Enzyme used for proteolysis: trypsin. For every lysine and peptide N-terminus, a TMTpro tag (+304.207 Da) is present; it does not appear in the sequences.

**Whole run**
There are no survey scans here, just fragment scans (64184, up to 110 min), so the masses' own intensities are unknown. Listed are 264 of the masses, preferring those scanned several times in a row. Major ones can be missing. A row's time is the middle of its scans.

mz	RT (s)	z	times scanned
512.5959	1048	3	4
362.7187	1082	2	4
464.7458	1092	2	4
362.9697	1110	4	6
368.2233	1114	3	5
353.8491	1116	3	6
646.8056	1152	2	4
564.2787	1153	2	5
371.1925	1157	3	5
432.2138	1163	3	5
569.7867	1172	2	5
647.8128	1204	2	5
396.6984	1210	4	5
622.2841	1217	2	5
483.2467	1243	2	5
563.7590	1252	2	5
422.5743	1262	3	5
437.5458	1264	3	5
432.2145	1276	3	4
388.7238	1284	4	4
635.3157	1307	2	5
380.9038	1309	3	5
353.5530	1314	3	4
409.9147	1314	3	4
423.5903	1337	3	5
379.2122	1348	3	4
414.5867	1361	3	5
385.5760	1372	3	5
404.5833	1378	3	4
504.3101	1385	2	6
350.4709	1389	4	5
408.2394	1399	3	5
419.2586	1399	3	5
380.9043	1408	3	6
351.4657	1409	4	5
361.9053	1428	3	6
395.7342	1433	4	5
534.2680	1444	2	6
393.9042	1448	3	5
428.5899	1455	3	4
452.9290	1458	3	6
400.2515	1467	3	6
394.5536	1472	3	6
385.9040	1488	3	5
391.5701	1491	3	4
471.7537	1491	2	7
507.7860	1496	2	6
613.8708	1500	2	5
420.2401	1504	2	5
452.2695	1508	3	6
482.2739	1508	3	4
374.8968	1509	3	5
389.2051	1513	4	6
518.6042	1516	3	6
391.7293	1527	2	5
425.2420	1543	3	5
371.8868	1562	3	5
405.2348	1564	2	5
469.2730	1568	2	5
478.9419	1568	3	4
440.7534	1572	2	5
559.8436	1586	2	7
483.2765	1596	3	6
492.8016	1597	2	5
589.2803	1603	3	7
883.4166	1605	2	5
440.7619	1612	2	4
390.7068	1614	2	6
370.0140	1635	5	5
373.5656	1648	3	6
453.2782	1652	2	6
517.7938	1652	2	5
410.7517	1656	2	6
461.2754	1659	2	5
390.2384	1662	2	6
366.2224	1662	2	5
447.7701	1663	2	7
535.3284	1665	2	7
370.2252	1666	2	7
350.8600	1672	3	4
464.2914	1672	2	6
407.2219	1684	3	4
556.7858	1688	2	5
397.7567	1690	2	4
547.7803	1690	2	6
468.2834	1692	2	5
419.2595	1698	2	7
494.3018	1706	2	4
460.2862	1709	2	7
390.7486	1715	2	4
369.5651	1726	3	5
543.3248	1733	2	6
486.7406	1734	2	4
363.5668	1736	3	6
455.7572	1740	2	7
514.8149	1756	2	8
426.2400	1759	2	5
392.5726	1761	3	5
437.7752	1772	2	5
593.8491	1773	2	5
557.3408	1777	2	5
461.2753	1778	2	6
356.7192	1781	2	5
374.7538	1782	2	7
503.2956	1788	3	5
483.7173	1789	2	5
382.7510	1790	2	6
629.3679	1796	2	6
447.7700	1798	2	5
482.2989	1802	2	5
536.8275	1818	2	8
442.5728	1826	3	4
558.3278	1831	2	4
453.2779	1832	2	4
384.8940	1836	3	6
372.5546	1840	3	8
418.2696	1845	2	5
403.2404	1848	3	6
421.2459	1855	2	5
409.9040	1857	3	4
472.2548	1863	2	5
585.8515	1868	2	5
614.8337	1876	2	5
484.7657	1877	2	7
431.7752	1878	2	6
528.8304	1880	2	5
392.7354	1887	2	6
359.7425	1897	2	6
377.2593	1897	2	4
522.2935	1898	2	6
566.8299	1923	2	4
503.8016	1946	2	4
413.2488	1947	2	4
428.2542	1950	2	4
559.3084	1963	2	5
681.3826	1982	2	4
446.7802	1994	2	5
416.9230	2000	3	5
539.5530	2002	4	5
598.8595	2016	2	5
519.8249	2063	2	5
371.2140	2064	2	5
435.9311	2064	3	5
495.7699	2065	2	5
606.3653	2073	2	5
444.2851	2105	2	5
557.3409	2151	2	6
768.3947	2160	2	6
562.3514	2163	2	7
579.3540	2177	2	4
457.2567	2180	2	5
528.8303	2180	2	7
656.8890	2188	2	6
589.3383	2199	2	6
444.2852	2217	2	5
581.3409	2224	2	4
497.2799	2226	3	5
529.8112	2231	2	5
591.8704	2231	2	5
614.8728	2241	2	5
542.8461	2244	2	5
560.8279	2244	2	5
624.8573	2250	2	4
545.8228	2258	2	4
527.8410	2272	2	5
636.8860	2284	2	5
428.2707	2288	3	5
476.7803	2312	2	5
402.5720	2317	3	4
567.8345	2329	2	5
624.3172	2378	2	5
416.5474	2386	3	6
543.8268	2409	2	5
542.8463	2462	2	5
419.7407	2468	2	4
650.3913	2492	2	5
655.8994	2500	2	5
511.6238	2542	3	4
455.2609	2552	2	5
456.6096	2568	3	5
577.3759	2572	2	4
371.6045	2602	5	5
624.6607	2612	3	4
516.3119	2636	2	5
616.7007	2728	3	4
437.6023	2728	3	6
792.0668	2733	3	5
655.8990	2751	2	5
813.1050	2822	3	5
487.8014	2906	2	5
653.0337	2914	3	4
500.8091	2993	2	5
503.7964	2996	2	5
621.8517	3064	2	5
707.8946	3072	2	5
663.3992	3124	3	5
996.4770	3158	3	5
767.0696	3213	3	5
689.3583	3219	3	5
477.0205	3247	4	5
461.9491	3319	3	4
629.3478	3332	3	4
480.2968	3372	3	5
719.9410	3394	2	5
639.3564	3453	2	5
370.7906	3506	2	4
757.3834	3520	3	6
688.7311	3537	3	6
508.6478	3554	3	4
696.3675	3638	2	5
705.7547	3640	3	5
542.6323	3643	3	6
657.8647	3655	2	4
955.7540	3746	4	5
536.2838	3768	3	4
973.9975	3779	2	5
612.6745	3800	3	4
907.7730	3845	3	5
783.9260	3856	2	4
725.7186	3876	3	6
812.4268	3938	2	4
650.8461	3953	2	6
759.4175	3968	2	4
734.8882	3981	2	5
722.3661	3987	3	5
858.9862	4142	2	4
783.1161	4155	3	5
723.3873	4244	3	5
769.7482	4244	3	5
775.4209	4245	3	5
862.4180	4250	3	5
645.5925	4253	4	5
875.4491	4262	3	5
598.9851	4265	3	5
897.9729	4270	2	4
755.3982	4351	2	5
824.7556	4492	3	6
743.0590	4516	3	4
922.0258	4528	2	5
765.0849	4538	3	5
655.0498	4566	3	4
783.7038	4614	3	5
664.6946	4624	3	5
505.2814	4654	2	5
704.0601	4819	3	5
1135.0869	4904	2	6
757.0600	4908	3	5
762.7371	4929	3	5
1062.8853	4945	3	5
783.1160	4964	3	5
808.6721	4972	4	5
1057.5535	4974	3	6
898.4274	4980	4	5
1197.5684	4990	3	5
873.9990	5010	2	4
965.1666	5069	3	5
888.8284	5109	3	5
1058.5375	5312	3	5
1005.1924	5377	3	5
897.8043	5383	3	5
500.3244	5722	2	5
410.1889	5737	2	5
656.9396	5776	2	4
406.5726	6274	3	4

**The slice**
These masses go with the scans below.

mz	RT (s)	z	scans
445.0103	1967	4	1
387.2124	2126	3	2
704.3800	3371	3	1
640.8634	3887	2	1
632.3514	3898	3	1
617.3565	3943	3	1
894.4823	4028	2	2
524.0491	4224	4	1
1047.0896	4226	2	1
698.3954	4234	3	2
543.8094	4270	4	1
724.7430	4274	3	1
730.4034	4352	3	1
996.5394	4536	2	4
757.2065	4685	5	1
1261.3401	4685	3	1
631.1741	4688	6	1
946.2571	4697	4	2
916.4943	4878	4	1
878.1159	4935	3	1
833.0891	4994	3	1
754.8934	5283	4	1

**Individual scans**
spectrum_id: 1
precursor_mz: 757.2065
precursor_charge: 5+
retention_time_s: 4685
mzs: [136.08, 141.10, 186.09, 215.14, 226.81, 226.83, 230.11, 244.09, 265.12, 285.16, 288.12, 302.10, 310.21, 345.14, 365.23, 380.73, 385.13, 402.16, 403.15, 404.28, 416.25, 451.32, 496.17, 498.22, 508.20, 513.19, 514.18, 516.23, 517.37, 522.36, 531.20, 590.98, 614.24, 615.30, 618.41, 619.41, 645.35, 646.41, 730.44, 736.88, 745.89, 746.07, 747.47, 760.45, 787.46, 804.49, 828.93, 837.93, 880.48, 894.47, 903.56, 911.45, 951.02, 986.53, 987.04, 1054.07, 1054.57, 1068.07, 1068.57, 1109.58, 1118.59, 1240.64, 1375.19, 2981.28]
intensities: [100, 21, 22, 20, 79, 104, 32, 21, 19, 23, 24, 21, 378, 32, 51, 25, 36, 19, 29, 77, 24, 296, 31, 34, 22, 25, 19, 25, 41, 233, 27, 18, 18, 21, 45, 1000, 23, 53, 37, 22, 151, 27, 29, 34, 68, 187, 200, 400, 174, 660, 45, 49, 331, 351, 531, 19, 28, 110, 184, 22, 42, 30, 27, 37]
Proposed sequence: VLENAEGDRTTPSIIAYTQDGETLVGQPAK [99%]
Annotation: 451.32 y1, 522.36 y2, 619.41 y3, 310.21 y3(2+), 747.47 y4, 804.49 y5, 903.56 y6, 1054.57 y17(2+), 404.28 b1, 517.37 b2, 646.41 b3, 760.45 b4, 745.89 b11(2+), 837.93 b13(2+), 894.47 b14(2+), 951.02 b15(2+), 986.53 b16(2+), 1068.07 b17(2+), 1118.59 b18(2+), 730.44 y4-NH3, 787.46 y5-NH3, 736.88 b11-H2O(2+), 828.93 b13-H2O(2+), 1109.58 b18-H2O(2+), 1375.19 b23-NH3(2+), 618.41 a3, 186.09 int. NA, 215.14 int. TL, 230.11 int. TQ, 244.09 int. EN, 265.12 int. YT, 285.16 int. VGQ, 288.12 int. GET, 302.10 int. EGD, 345.14 int. TQD, 402.16 int. TQDG, 403.15 int. DGET, 508.20 int. YTQD, 136.08 immonium Y, 987.04 b16(2+) iso1, 1068.57 b17(2+) iso1

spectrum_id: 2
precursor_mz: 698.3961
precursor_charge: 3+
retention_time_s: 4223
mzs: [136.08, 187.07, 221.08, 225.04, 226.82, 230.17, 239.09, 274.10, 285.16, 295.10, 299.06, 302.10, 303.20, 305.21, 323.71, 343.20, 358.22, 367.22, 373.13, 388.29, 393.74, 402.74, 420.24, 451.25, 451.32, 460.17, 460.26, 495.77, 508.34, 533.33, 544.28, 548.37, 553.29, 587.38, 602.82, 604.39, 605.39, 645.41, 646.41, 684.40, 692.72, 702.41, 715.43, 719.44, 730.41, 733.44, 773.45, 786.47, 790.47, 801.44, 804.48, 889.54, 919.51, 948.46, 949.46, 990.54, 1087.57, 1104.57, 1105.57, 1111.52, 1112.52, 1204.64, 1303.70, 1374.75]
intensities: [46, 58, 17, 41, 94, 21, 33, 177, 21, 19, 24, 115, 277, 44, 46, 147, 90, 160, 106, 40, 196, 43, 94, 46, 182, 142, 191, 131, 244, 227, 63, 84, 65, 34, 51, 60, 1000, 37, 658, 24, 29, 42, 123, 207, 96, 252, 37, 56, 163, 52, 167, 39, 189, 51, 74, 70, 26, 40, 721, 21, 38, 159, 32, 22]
Proposed sequence: DILSADADVVANPGK [99%]
Annotation: 451.32 y1, 508.34 y2, 605.39 y3, 303.20 y3(2+), 719.44 y4, 790.47 y5, 889.54 y6, 420.24 b1, 533.33 b2, 646.41 b3, 733.44 b4, 804.48 b5, 919.51 b6, 990.54 b7, 1105.57 b8, 1204.64 b9, 1303.70 b10, 1374.75 b11, 587.38 y3-H2O, 702.41 y4-NH3, 773.45 y5-NH3, 715.43 b4-H2O, 786.47 b5-H2O, 1087.57 b8-H2O, 692.72 precursor-NH3(3+), 187.07 int. AD, 274.10 int. SAD, 285.16 int. VAN, 302.10 int. DAD, 373.13 int. ADAD, 305.21 whole tag

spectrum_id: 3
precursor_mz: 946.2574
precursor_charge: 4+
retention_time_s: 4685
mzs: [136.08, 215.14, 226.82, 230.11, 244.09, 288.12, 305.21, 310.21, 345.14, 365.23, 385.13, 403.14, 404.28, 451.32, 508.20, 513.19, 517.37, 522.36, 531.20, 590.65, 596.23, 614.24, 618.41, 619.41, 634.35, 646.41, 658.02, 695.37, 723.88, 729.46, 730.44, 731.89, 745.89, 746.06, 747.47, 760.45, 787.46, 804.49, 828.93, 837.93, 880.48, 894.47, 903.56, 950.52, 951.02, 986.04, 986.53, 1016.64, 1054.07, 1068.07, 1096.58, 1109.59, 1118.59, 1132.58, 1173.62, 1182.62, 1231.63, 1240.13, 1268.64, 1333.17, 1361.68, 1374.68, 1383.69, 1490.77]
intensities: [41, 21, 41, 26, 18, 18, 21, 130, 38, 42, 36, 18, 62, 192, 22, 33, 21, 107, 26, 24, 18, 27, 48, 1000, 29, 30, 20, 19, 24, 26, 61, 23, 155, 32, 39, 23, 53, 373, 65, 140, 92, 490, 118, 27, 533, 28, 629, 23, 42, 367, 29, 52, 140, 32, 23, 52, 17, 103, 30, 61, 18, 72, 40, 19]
The same neutral mass as scan 1, in a different charge state and at about the same time. Shared peaks include that scan's b18(2+), y1, y2, y3, y3(2+), y4, y5 and y6.
Proposed sequence: VLENAEGDRTTPSIIAYTQDGETLVGQPAK [99%]
Annotation: 451.32 y1, 522.36 y2, 619.41 y3, 310.21 y3(2+), 747.47 y4, 804.49 y5, 903.56 y6, 1016.64 y7, 404.28 b1, 517.37 b2, 646.41 b3, 760.45 b4, 1132.58 b8, 695.37 b10(2+), 1490.77 b11, 745.89 b11(2+), 837.93 b13(2+), 894.47 b14(2+), 951.02 b15(2+), 986.53 b16(2+), 1068.07 b17(2+), 1118.59 b18(2+), 1182.62 b19(2+), 1240.13 b20(2+), 1268.64 b21(2+), 1333.17 b22(2+), 1383.69 b23(2+), 729.46 y4-H2O, 730.44 y4-NH3, 787.46 y5-NH3, 828.93 b13-H2O(2+), 1109.59 b18-H2O(2+), 1173.62 b19-H2O(2+), 1231.63 b20-NH3(2+), 1374.68 b23-H2O(2+), 215.14 int. TL, 230.11 int. TQ, 244.09 int. EN, 288.12 int. GET, 345.14 int. TQD, 403.14 int. DGET, 508.20 int. YTQD, 136.08 immonium Y, 305.21 whole tag

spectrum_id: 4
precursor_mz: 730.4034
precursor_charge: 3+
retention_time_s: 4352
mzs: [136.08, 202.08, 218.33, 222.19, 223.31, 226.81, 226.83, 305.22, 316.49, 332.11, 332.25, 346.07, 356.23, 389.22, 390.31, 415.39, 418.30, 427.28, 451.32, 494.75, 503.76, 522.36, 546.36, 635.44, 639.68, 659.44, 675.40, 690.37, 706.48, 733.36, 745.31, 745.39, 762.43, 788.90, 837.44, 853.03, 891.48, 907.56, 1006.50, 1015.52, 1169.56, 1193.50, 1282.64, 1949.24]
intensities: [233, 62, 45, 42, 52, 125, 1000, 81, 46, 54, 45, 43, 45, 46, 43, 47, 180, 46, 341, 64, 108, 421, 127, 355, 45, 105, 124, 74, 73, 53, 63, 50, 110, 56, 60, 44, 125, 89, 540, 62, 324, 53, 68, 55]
Proposed sequence: IQESEDYINSAIAK [99%]
Annotation: 451.32 y1, 522.36 y2, 635.44 y3, 706.48 y4, 907.56 y6, 418.30 b1, 546.36 b2, 675.40 b3, 762.43 b4, 891.48 b5, 1006.50 b6, 1169.56 b7, 1282.64 b8, 390.31 a1, 202.08 int. NS, 332.11 int. SED, 136.08 immonium Y, 305.22 whole tag

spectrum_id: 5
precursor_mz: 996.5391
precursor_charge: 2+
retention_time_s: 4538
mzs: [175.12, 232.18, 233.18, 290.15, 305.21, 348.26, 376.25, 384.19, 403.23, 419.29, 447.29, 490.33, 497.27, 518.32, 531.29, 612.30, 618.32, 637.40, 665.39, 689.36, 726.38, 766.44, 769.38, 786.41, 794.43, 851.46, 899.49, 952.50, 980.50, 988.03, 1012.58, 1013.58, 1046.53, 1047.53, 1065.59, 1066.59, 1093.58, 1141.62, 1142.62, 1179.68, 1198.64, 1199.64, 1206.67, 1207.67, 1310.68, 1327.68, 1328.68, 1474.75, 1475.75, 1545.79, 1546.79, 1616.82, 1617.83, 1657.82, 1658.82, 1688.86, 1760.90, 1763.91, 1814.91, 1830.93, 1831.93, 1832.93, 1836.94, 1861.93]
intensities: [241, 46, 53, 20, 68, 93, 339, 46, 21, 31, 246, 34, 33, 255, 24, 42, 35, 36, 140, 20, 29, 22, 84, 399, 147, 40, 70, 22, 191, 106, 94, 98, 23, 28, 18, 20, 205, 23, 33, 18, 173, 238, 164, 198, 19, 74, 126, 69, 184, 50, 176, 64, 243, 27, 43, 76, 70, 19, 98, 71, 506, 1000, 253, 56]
Proposed sequence: AAAFEGELIPASQIDR [99%]
Annotation: 175.12 y1, 290.15 y2, 403.23 y3, 531.29 y4, 618.32 y5, 689.36 y6, 786.41 y7, 899.49 y8, 1012.58 y9, 1141.62 y10, 1198.64 y11, 1327.68 y12, 1474.75 y13, 1545.79 y14, 1616.82 y15, 376.25 b1, 447.29 b2, 518.32 b3, 665.39 b4, 794.43 b5, 851.46 b6, 980.50 b7, 1093.58 b8, 1206.67 b9, 769.38 y7-NH3, 348.26 a1, 419.29 a2, 490.33 a3, 637.40 a4, 766.44 a5, 952.50 a7, 1065.59 a8, 384.19 int. PASQ, 497.27 int. PASQI, 612.30 int. PASQID, 305.21 whole tag, 1013.58 y9 iso1, 1066.59 a8 iso1, 1142.62 y10 iso1, 1199.64 y11 iso1, 1207.67 b9 iso1

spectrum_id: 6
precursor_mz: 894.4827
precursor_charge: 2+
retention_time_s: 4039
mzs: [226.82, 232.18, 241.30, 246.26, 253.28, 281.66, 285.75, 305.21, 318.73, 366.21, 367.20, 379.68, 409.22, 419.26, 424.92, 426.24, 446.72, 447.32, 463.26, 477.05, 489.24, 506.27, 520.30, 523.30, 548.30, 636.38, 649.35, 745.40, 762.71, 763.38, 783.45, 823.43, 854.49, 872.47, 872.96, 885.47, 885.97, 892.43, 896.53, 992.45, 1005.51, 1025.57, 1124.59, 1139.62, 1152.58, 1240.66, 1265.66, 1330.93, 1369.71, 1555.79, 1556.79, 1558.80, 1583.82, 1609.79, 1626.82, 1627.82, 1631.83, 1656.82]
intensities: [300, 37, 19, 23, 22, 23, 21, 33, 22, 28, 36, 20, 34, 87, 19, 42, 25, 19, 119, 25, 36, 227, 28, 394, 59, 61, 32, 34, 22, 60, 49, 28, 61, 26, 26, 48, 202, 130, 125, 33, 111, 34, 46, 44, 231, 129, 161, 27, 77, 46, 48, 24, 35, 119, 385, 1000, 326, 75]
Proposed sequence: NETNELFIPPGPR [99%]
Annotation: 426.24 y4, 523.30 y5, 636.38 y6, 783.45 y7, 896.53 y8, 1025.57 y9, 1139.62 y10, 1240.66 y11, 1369.71 y12, 419.26 b1, 548.30 b2, 649.35 b3, 763.38 b4, 892.43 b5, 1005.51 b6, 1152.58 b7, 1265.66 b8, 409.22 y4-NH3, 506.27 y5-NH3, 520.30 a2, 1124.59 a7, 885.47 precursor-H2O(2+), 885.97 precursor-NH3(2+), 305.21 whole tag

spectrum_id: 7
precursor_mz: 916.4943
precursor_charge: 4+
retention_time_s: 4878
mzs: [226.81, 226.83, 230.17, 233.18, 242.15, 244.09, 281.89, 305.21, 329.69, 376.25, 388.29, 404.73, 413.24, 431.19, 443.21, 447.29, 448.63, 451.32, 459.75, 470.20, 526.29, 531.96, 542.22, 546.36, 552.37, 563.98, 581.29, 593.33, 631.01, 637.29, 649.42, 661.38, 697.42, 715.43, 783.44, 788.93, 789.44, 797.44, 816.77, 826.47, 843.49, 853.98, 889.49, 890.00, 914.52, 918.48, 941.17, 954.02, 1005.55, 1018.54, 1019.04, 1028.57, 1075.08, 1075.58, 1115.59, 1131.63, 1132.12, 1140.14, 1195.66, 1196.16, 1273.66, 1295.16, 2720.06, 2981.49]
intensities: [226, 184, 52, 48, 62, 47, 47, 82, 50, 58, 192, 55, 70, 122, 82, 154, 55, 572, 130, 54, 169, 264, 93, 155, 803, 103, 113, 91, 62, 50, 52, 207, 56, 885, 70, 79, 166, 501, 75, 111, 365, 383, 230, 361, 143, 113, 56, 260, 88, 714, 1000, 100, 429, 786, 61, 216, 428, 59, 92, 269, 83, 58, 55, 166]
Proposed sequence: AAVDQENEKLAEEILQGTSNAQYTK [99%]
Annotation: 451.32 y1, 552.37 y2, 715.43 y3, 843.49 y4, 914.52 y5, 1028.57 y6, 1115.59 y7, 1273.66 y9, 376.25 b1, 447.29 b2, 546.36 b3, 661.38 b4, 789.44 b5, 918.48 b6, 797.44 b9(2+), 853.98 b10(2+), 889.49 b11(2+), 954.02 b12(2+), 1018.54 b13(2+), 1075.08 b14(2+), 1131.63 b15(2+), 1195.66 b16(2+), 697.42 y3-H2O, 826.47 y4-NH3, 413.24 y4-H2O(2+), 788.93 b9-NH3(2+), 242.15 int. LQ, 244.09 int. DQ, 443.21 int. LAEE, 305.21 whole tag, 890.00 b11(2+) iso1, 1019.04 b13(2+) iso1, 1075.58 b14(2+) iso1, 1132.12 b15(2+) iso1

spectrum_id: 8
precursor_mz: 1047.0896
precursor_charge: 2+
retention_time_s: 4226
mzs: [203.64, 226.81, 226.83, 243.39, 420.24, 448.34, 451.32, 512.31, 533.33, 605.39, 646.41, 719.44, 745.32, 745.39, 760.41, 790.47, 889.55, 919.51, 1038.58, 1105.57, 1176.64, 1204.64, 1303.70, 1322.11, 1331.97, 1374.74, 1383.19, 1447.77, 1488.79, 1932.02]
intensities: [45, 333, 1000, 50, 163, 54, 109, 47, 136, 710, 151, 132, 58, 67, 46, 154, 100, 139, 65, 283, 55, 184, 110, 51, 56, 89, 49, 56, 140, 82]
Same neutral mass as scan 2, at another charge and at about the same time. Recurring here: that scan's b9, b10, b11, y1, y3, y4, y5 and y6.
Proposed sequence: DILSADADVVANPGK [99%]
Annotation: 451.32 y1, 605.39 y3, 719.44 y4, 790.47 y5, 889.55 y6, 1447.77 y12, 420.24 b1, 533.33 b2, 646.41 b3, 919.51 b6, 1105.57 b8, 1204.64 b9, 1303.70 b10, 1374.74 b11, 1488.79 b12, 1176.64 a9, 1038.58 precursor-NH3(2+)

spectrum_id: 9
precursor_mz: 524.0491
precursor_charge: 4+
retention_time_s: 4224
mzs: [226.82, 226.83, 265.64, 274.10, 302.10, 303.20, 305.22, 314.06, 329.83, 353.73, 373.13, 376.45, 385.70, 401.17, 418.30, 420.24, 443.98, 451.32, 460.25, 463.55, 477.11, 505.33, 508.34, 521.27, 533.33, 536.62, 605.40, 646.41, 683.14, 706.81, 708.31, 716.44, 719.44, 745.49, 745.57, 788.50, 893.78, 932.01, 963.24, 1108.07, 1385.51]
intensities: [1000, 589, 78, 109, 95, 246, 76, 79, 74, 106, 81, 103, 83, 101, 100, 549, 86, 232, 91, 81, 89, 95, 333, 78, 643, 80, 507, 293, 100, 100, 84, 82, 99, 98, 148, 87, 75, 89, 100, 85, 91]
Same neutral mass as scan 2, at another charge and at about the same time. The peaks in common include that scan's b1, b2, b3, y1, y2, y3, y3(2+) and y4.
Proposed sequence: DILSADADVVANPGK [99%]
Annotation: 451.32 y1, 508.34 y2, 605.40 y3, 303.20 y3(2+), 719.44 y4, 420.24 b1, 533.33 b2, 646.41 b3, 505.33 a2, 274.10 int. SAD, 302.10 int. DAD, 373.13 int. ADAD, 401.17 int. DADV, 305.22 whole tag

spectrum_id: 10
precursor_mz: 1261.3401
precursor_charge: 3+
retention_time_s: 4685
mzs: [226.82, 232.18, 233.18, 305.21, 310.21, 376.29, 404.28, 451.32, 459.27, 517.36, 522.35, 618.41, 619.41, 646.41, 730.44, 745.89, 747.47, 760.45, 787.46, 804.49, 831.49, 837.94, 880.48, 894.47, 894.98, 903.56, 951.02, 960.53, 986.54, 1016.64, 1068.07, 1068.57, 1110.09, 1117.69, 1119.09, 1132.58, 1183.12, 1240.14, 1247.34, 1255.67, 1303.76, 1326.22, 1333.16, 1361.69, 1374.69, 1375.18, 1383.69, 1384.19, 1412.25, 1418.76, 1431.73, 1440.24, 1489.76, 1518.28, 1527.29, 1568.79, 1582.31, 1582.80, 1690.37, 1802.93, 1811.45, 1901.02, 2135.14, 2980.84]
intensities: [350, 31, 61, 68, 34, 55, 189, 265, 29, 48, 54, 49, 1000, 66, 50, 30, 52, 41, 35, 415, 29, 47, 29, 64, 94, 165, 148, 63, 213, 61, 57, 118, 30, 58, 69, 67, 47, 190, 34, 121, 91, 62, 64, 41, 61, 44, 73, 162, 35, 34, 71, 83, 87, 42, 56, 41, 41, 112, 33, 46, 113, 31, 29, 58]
The same neutral mass as scan 3, at another charge and at about the same time. Shared peaks include that scan's y1, y2, y3, y3(2+), y4, y5, y6 and y7.
Proposed sequence: VLENAEGDRTTPSIIAYTQDGETLVGQPAK [99%]
Annotation: 451.32 y1, 522.35 y2, 619.41 y3, 310.21 y3(2+), 747.47 y4, 804.49 y5, 903.56 y6, 1016.64 y7, 1117.69 y8, 1303.76 y10, 1568.79 y27(2+), 404.28 b1, 517.36 b2, 646.41 b3, 760.45 b4, 831.49 b5, 960.53 b6, 1132.58 b8, 745.89 b11(2+), 837.94 b13(2+), 894.47 b14(2+), 1901.02 b15, 951.02 b15(2+), 986.54 b16(2+), 2135.14 b17, 1068.07 b17(2+), 1240.14 b20(2+), 1333.16 b22(2+), 1383.69 b23(2+), 1440.24 b24(2+), 1489.76 b25(2+), 1518.28 b26(2+), 1582.31 b27(2+), 730.44 y4-NH3, 787.46 y5-NH3, 1110.09 b18-NH3(2+), 1374.69 b23-H2O(2+), 1375.18 b23-NH3(2+), 1431.73 b24-NH3(2+), 376.29 a1, 618.41 a3, 1255.67 precursor-NH3(3+), 305.21 whole tag, 894.98 b14(2+) iso1, 1068.57 b17(2+) iso1, 1384.19 b23(2+) iso1, 1582.80 b27(2+) iso1

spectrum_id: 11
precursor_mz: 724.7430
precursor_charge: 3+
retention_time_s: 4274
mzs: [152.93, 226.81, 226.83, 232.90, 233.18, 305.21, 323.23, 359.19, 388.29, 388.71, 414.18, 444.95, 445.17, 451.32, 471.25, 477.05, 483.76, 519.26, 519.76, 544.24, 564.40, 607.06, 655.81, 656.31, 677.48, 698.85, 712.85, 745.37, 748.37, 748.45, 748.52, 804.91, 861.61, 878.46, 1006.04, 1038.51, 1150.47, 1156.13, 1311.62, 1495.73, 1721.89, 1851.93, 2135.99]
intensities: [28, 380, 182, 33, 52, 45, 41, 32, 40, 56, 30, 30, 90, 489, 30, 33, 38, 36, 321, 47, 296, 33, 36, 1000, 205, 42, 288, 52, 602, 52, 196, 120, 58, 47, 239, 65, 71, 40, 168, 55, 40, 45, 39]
Proposed sequence: RGEEFDTGDIALIK [99%]
Annotation: 451.32 y1, 564.40 y2, 677.48 y3, 748.52 y4, 861.61 y5, 388.71 b4(2+), 1038.51 b6, 519.76 b6(2+), 1311.62 b9, 656.31 b9(2+), 712.85 b10(2+), 1495.73 b11, 748.37 b11(2+), 804.91 b12(2+), 1721.89 b13, 305.21 whole tag

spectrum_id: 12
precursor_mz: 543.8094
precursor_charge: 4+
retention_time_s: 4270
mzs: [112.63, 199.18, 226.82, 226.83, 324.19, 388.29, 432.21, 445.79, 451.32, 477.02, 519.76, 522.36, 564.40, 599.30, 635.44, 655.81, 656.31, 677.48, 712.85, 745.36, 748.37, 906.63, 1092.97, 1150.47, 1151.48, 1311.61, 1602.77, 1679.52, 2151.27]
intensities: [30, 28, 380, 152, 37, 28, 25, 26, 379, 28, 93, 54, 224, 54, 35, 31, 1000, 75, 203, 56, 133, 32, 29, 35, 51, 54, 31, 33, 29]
Same neutral mass as scan 11, in a different charge state and at about the same time. The peaks in common include scan 11's b6(2+), b9, b9(2+), b10(2+), b11(2+), y1, y2 and y3.
Proposed sequence: RGEEFDTGDIALIK [99%]
Annotation: 451.32 y1, 564.40 y2, 677.48 y3, 324.19 b3(2+), 519.76 b6(2+), 1311.61 b9, 656.31 b9(2+), 712.85 b10(2+), 748.37 b11(2+)

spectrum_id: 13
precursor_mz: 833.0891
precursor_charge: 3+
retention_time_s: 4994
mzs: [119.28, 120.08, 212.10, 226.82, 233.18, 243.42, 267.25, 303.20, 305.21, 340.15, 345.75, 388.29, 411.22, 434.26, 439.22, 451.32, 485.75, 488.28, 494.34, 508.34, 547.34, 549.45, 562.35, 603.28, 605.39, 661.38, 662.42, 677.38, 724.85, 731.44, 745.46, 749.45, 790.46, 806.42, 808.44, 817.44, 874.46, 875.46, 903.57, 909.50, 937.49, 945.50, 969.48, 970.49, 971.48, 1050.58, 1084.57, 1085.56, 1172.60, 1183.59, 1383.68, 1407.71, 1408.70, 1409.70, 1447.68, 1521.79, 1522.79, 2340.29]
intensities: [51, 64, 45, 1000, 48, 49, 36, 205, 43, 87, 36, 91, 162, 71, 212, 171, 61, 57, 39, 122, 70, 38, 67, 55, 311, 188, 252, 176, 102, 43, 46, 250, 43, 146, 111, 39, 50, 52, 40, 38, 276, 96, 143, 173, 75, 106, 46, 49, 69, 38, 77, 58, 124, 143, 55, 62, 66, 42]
Proposed sequence: ELNFEIPNSGM(ox)AGSLEEALR [99%]
Annotation: 488.28 y4, 817.44 y7, 874.46 y8, 945.50 y9, 1447.68 y14, 434.26 b1, 547.34 b2, 661.38 b3, 808.44 b4, 937.49 b5, 1050.58 b6, 1085.56 y11-CH4SO, 1172.60 y12-CH4SO, 1383.68 y14-CH4SO, 909.50 a5, 120.08 immonium F, 305.21 whole tag

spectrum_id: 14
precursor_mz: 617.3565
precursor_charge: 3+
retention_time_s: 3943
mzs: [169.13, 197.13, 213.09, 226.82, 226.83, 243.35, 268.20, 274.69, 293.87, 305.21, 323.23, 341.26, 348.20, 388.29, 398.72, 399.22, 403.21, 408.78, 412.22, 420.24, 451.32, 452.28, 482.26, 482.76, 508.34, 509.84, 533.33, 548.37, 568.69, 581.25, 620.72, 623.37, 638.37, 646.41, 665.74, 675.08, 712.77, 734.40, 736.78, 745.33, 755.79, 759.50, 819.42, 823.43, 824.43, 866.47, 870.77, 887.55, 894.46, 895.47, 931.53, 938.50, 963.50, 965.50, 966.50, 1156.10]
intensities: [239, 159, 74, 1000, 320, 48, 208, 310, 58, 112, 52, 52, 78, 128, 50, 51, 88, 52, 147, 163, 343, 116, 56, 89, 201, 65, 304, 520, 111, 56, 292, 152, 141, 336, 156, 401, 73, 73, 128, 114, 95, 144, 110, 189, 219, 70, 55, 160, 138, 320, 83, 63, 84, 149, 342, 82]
Proposed sequence: DLILQPDQDGK [99%]
Annotation: 451.32 y1, 508.34 y2, 623.37 y3, 866.47 y5, 963.50 y6, 482.26 y6(2+), 420.24 b1, 533.33 b2, 646.41 b3, 759.50 b4, 887.55 b5, 734.40 y4-NH3, 452.28 int. ILQP, 305.21 whole tag

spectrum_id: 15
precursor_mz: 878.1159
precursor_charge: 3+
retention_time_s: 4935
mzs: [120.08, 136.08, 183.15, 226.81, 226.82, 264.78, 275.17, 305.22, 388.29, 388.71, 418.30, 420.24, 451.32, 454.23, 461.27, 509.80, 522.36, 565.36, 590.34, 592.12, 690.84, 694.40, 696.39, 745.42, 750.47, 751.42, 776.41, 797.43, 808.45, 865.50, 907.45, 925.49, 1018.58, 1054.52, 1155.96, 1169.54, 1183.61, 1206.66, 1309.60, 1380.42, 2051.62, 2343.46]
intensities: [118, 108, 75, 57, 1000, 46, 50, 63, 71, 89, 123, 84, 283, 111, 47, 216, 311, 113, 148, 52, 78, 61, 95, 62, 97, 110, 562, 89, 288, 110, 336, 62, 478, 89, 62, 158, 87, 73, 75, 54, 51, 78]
Proposed sequence: DGLGEMFDGTVSTPLGGENK [99%]
Annotation: 451.32 y1, 565.36 y2, 694.40 y3, 751.42 y4, 808.45 y5, 461.27 y6(2+), 1018.58 y7, 509.80 y7(2+), 1206.66 y9, 420.24 b1, 590.34 b3, 776.41 b5, 907.45 b6, 1054.52 b7, 1169.54 b8, 1309.60 b10-H2O, 454.23 int. PLGGE, 120.08 immonium F, 305.22 whole tag

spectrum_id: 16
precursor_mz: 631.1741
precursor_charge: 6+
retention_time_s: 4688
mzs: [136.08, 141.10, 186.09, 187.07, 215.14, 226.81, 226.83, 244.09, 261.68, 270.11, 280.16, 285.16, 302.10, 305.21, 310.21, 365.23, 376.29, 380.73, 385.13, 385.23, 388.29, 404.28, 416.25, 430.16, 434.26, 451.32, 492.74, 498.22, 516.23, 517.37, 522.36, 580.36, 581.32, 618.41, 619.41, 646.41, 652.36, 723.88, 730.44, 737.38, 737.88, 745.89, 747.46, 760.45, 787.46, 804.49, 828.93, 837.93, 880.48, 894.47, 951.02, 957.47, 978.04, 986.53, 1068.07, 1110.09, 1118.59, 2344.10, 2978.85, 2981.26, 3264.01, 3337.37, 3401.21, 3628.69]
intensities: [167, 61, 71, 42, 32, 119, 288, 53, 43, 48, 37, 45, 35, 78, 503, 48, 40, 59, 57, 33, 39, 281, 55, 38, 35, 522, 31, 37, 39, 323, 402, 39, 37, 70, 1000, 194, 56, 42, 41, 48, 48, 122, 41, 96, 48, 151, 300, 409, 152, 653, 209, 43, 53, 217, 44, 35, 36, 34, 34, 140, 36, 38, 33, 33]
Same neutral mass as scan 3, at another charge and at about the same time. The peaks in common include scan 3's b17(2+), b18(2+), y1, y2, y3, y3(2+), y4 and y5.
Proposed sequence: VLENAEGDRTTPSIIAYTQDGETLVGQPAK [99%]
Annotation: 451.32 y1, 522.36 y2, 261.68 y2(2+), 619.41 y3, 310.21 y3(2+), 747.46 y4, 804.49 y5, 404.28 b1, 517.37 b2, 646.41 b3, 760.45 b4, 745.89 b11(2+), 837.93 b13(2+), 894.47 b14(2+), 951.02 b15(2+), 986.53 b16(2+), 1068.07 b17(2+), 1118.59 b18(2+), 730.44 y4-NH3, 787.46 y5-NH3, 737.38 b11-NH3(2+), 828.93 b13-H2O(2+), 376.29 a1, 618.41 a3, 186.09 int. NA, 187.07 int. EG, 215.14 int. TL, 244.09 int. EN, 285.16 int. VGQ, 302.10 int. EGD, 430.16 int. QDGE, 136.08 immonium Y, 305.21 whole tag, 737.88 b11-NH3(2+) iso1

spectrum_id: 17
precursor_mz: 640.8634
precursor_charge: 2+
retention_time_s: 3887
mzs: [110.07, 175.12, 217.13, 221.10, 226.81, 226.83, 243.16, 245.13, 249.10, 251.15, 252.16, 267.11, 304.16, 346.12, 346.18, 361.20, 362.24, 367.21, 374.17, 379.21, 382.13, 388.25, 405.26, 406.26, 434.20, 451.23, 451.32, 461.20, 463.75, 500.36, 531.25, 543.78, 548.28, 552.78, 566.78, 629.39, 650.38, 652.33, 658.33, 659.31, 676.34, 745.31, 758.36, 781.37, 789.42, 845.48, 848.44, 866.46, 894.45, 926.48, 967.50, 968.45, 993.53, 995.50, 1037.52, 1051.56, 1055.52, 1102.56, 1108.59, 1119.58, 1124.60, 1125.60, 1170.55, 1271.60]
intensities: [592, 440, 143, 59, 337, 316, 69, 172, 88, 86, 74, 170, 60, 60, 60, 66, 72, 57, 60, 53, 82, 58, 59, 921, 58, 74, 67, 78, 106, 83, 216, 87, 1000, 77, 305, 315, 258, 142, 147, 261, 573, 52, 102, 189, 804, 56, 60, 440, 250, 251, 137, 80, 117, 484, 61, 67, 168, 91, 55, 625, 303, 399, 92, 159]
Proposed sequence: MTDELVIR [90%]
Annotation: 175.12 y1, 500.36 y4, 629.39 y5, 845.48 y7, 652.33 b3, 781.37 b4, 894.45 b5, 993.53 b6
Probable second peptide in the scan: TPFTDEHLQPFER (3+), giving 304.16 y2, 451.23 y3, 548.28 y4, 650.38 b3, 676.34 y5, 789.42 y6, 866.46 b5, 926.48 y7, 995.50 b6, 1055.52 y8, 1170.55 y9, 1271.60 y10

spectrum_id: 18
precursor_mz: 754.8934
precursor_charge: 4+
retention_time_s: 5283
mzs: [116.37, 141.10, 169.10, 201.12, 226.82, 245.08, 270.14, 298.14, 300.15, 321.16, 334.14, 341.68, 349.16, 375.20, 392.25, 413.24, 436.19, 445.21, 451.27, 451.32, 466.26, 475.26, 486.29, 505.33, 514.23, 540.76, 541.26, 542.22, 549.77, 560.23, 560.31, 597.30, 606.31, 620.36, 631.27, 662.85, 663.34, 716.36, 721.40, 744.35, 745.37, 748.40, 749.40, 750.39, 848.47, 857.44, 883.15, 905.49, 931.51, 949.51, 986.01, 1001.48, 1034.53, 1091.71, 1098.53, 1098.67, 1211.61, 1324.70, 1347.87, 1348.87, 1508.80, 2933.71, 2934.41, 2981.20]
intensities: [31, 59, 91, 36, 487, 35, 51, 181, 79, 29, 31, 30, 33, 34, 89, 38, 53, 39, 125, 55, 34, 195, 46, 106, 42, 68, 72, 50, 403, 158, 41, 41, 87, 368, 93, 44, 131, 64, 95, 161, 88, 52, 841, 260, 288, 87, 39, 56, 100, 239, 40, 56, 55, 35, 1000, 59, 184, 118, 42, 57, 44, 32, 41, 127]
Proposed sequence: SIDEVTPAEFDALLLPGGHSPDYLR [99%]
Annotation: 451.27 y3, 663.34 y5, 1001.48 y9, 1098.53 y10, 549.77 y10(2+), 1211.61 y11, 606.31 y11(2+), 1324.70 y12, 662.85 y12(2+), 986.01 y18(2+), 1034.53 y19(2+), 392.25 b1, 505.33 b2, 620.36 b3, 749.40 b4, 848.47 b5, 949.51 b6, 540.76 y10-H2O(2+), 597.30 y11-H2O(2+), 931.51 b6-H2O, 721.40 a4, 141.10 int. PA-CO, 169.10 int. PA, 201.12 int. VT, 245.08 int. DE, 270.14 int. TPA, 298.14 int. PAE, 300.15 int. DAL, 334.14 int. FDA, 349.16 int. PGGH, 413.24 int. DALL, 436.19 int. PGGHS, 445.21 int. PAEF, 560.23 int. PAEFD, 631.27 int. PAEFDA, 541.26 y10-H2O(2+) iso1

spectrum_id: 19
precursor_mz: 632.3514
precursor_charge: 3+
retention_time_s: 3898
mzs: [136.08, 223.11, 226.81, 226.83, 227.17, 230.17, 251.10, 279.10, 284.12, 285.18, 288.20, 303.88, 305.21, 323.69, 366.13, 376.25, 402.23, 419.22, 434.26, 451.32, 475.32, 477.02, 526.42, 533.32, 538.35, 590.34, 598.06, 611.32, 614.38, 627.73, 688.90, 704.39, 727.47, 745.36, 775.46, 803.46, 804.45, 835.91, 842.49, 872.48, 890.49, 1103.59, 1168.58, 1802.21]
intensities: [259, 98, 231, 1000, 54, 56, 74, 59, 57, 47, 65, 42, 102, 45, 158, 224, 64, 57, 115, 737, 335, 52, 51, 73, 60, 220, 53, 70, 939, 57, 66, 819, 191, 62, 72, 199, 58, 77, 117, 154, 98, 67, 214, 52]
Proposed sequence: AVN(deam)NVSYDIYK [98%]
Annotation: 451.32 y1, 614.38 y2, 727.47 y3, 842.49 y4, 376.25 b1, 475.32 b2, 590.34 b3, 704.39 b4, 803.46 b5, 890.49 b6, 1168.58 b8, 872.48 b6-H2O, 775.46 a5, 223.11 int. SY-CO, 251.10 int. SY, 279.10 int. YD, 366.13 int. SYD, 136.08 immonium Y, 305.21 whole tag

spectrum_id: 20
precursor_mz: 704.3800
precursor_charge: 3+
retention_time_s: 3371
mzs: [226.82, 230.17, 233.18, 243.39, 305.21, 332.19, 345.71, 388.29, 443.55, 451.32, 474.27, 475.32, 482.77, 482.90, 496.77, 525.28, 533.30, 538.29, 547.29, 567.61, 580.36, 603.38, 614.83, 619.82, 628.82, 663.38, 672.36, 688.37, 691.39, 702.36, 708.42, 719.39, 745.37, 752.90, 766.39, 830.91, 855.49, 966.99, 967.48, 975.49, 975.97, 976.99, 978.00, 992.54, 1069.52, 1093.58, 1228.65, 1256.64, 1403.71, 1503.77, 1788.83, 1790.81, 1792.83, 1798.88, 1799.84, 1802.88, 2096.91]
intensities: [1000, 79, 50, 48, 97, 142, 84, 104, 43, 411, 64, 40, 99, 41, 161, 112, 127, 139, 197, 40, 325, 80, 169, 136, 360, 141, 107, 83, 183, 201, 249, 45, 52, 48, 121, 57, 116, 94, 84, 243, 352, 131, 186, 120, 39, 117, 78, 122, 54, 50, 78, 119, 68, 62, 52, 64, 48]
Proposed sequence: RSDLSETYFQEK [99%]
Annotation: 451.32 y1, 580.36 y2, 708.42 y3, 855.49 y4, 663.38 b3, 332.19 b3(2+), 992.54 b6, 496.77 b6(2+), 1093.58 b7, 547.29 b7(2+), 1256.64 b8, 628.82 b8(2+), 1403.71 b9, 702.36 b9(2+), 766.39 b10(2+), 830.91 b11(2+), 691.39 y3-NH3, 345.71 y3-H2O(2+), 538.29 b7-H2O(2+), 619.82 b8-H2O(2+), 1228.65 a8, 305.21 whole tag

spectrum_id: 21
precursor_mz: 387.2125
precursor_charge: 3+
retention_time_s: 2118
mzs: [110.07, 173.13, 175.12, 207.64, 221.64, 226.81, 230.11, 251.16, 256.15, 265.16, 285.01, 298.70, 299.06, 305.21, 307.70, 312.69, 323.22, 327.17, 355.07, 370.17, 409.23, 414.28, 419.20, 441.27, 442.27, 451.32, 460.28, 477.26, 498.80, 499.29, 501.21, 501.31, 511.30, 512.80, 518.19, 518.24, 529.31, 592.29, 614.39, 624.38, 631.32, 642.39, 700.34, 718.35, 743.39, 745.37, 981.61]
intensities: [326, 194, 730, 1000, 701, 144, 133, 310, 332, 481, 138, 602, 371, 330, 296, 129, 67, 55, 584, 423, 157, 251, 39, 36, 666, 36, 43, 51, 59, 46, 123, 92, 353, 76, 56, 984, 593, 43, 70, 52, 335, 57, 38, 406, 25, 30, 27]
Proposed sequence: HSIMPDR [90%]
Annotation: 175.12 y1, 518.24 y4, 631.32 y5, 718.35 y6, 442.27 b1, 221.64 b1(2+), 529.31 b2, 265.16 b2(2+), 642.39 b3, 370.17 y3-NH3, 501.21 y4-NH3, 700.34 y6-H2O, 511.30 b2-H2O, 256.15 b2-H2O(2+), 624.38 b3-H2O, 312.69 b3-H2O(2+), 414.28 a1, 501.31 a2, 614.39 a3, 110.07 immonium H, 305.21 whole tag

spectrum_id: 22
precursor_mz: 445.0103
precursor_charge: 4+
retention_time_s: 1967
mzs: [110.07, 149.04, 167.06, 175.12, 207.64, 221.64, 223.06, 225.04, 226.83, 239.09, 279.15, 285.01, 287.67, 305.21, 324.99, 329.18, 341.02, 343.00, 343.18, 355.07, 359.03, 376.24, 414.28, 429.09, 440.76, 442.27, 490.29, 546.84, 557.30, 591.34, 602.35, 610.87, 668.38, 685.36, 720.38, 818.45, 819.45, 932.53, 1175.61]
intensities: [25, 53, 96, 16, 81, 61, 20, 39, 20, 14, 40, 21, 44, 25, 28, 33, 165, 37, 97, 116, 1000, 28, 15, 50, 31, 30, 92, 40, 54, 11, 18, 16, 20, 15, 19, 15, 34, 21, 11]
Proposed sequence: HDQIVESGKR [99%]
Annotation: 175.12 y1, 376.24 y4(2+), 440.76 y5(2+), 490.29 y6(2+), 546.84 y7(2+), 610.87 y8(2+), 668.38 y9(2+), 442.27 b1, 221.64 b1(2+), 557.30 b2, 279.15 b2(2+), 685.36 b3, 343.18 b3(2+), 602.35 y8-NH3(2+), 414.28 a1, 110.07 immonium H, 305.21 whole tag

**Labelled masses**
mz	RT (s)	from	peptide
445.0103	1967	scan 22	HDQIVESGKR
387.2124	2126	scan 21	HSIMPDR
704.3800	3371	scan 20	RSDLSETYFQEK
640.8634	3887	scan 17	MTDELVIR
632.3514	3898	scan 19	AVN(deam)NVSYDIYK
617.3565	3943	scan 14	DLILQPDQDGK
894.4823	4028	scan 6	NETNELFIPPGPR
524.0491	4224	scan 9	DILSADADVVANPGK
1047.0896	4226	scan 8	DILSADADVVANPGK
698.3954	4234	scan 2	DILSADADVVANPGK
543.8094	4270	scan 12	RGEEFDTGDIALIK
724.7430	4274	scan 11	RGEEFDTGDIALIK
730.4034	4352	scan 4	IQESEDYINSAIAK
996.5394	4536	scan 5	AAAFEGELIPASQIDR
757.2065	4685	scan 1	VLENAEGDRTTPSIIAYTQDGETLVGQPAK
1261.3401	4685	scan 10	VLENAEGDRTTPSIIAYTQDGETLVGQPAK
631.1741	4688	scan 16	VLENAEGDRTTPSIIAYTQDGETLVGQPAK
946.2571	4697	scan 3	VLENAEGDRTTPSIIAYTQDGETLVGQPAK
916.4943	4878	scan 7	AAVDQENEKLAEEILQGTSNAQYTK
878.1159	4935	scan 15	DGLGEMFDGTVSTPLGGENK
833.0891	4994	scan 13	ELNFEIPNSGM(ox)AGSLEEALR
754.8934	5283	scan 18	SIDEVTPAEFDALLLPGGHSPDYLR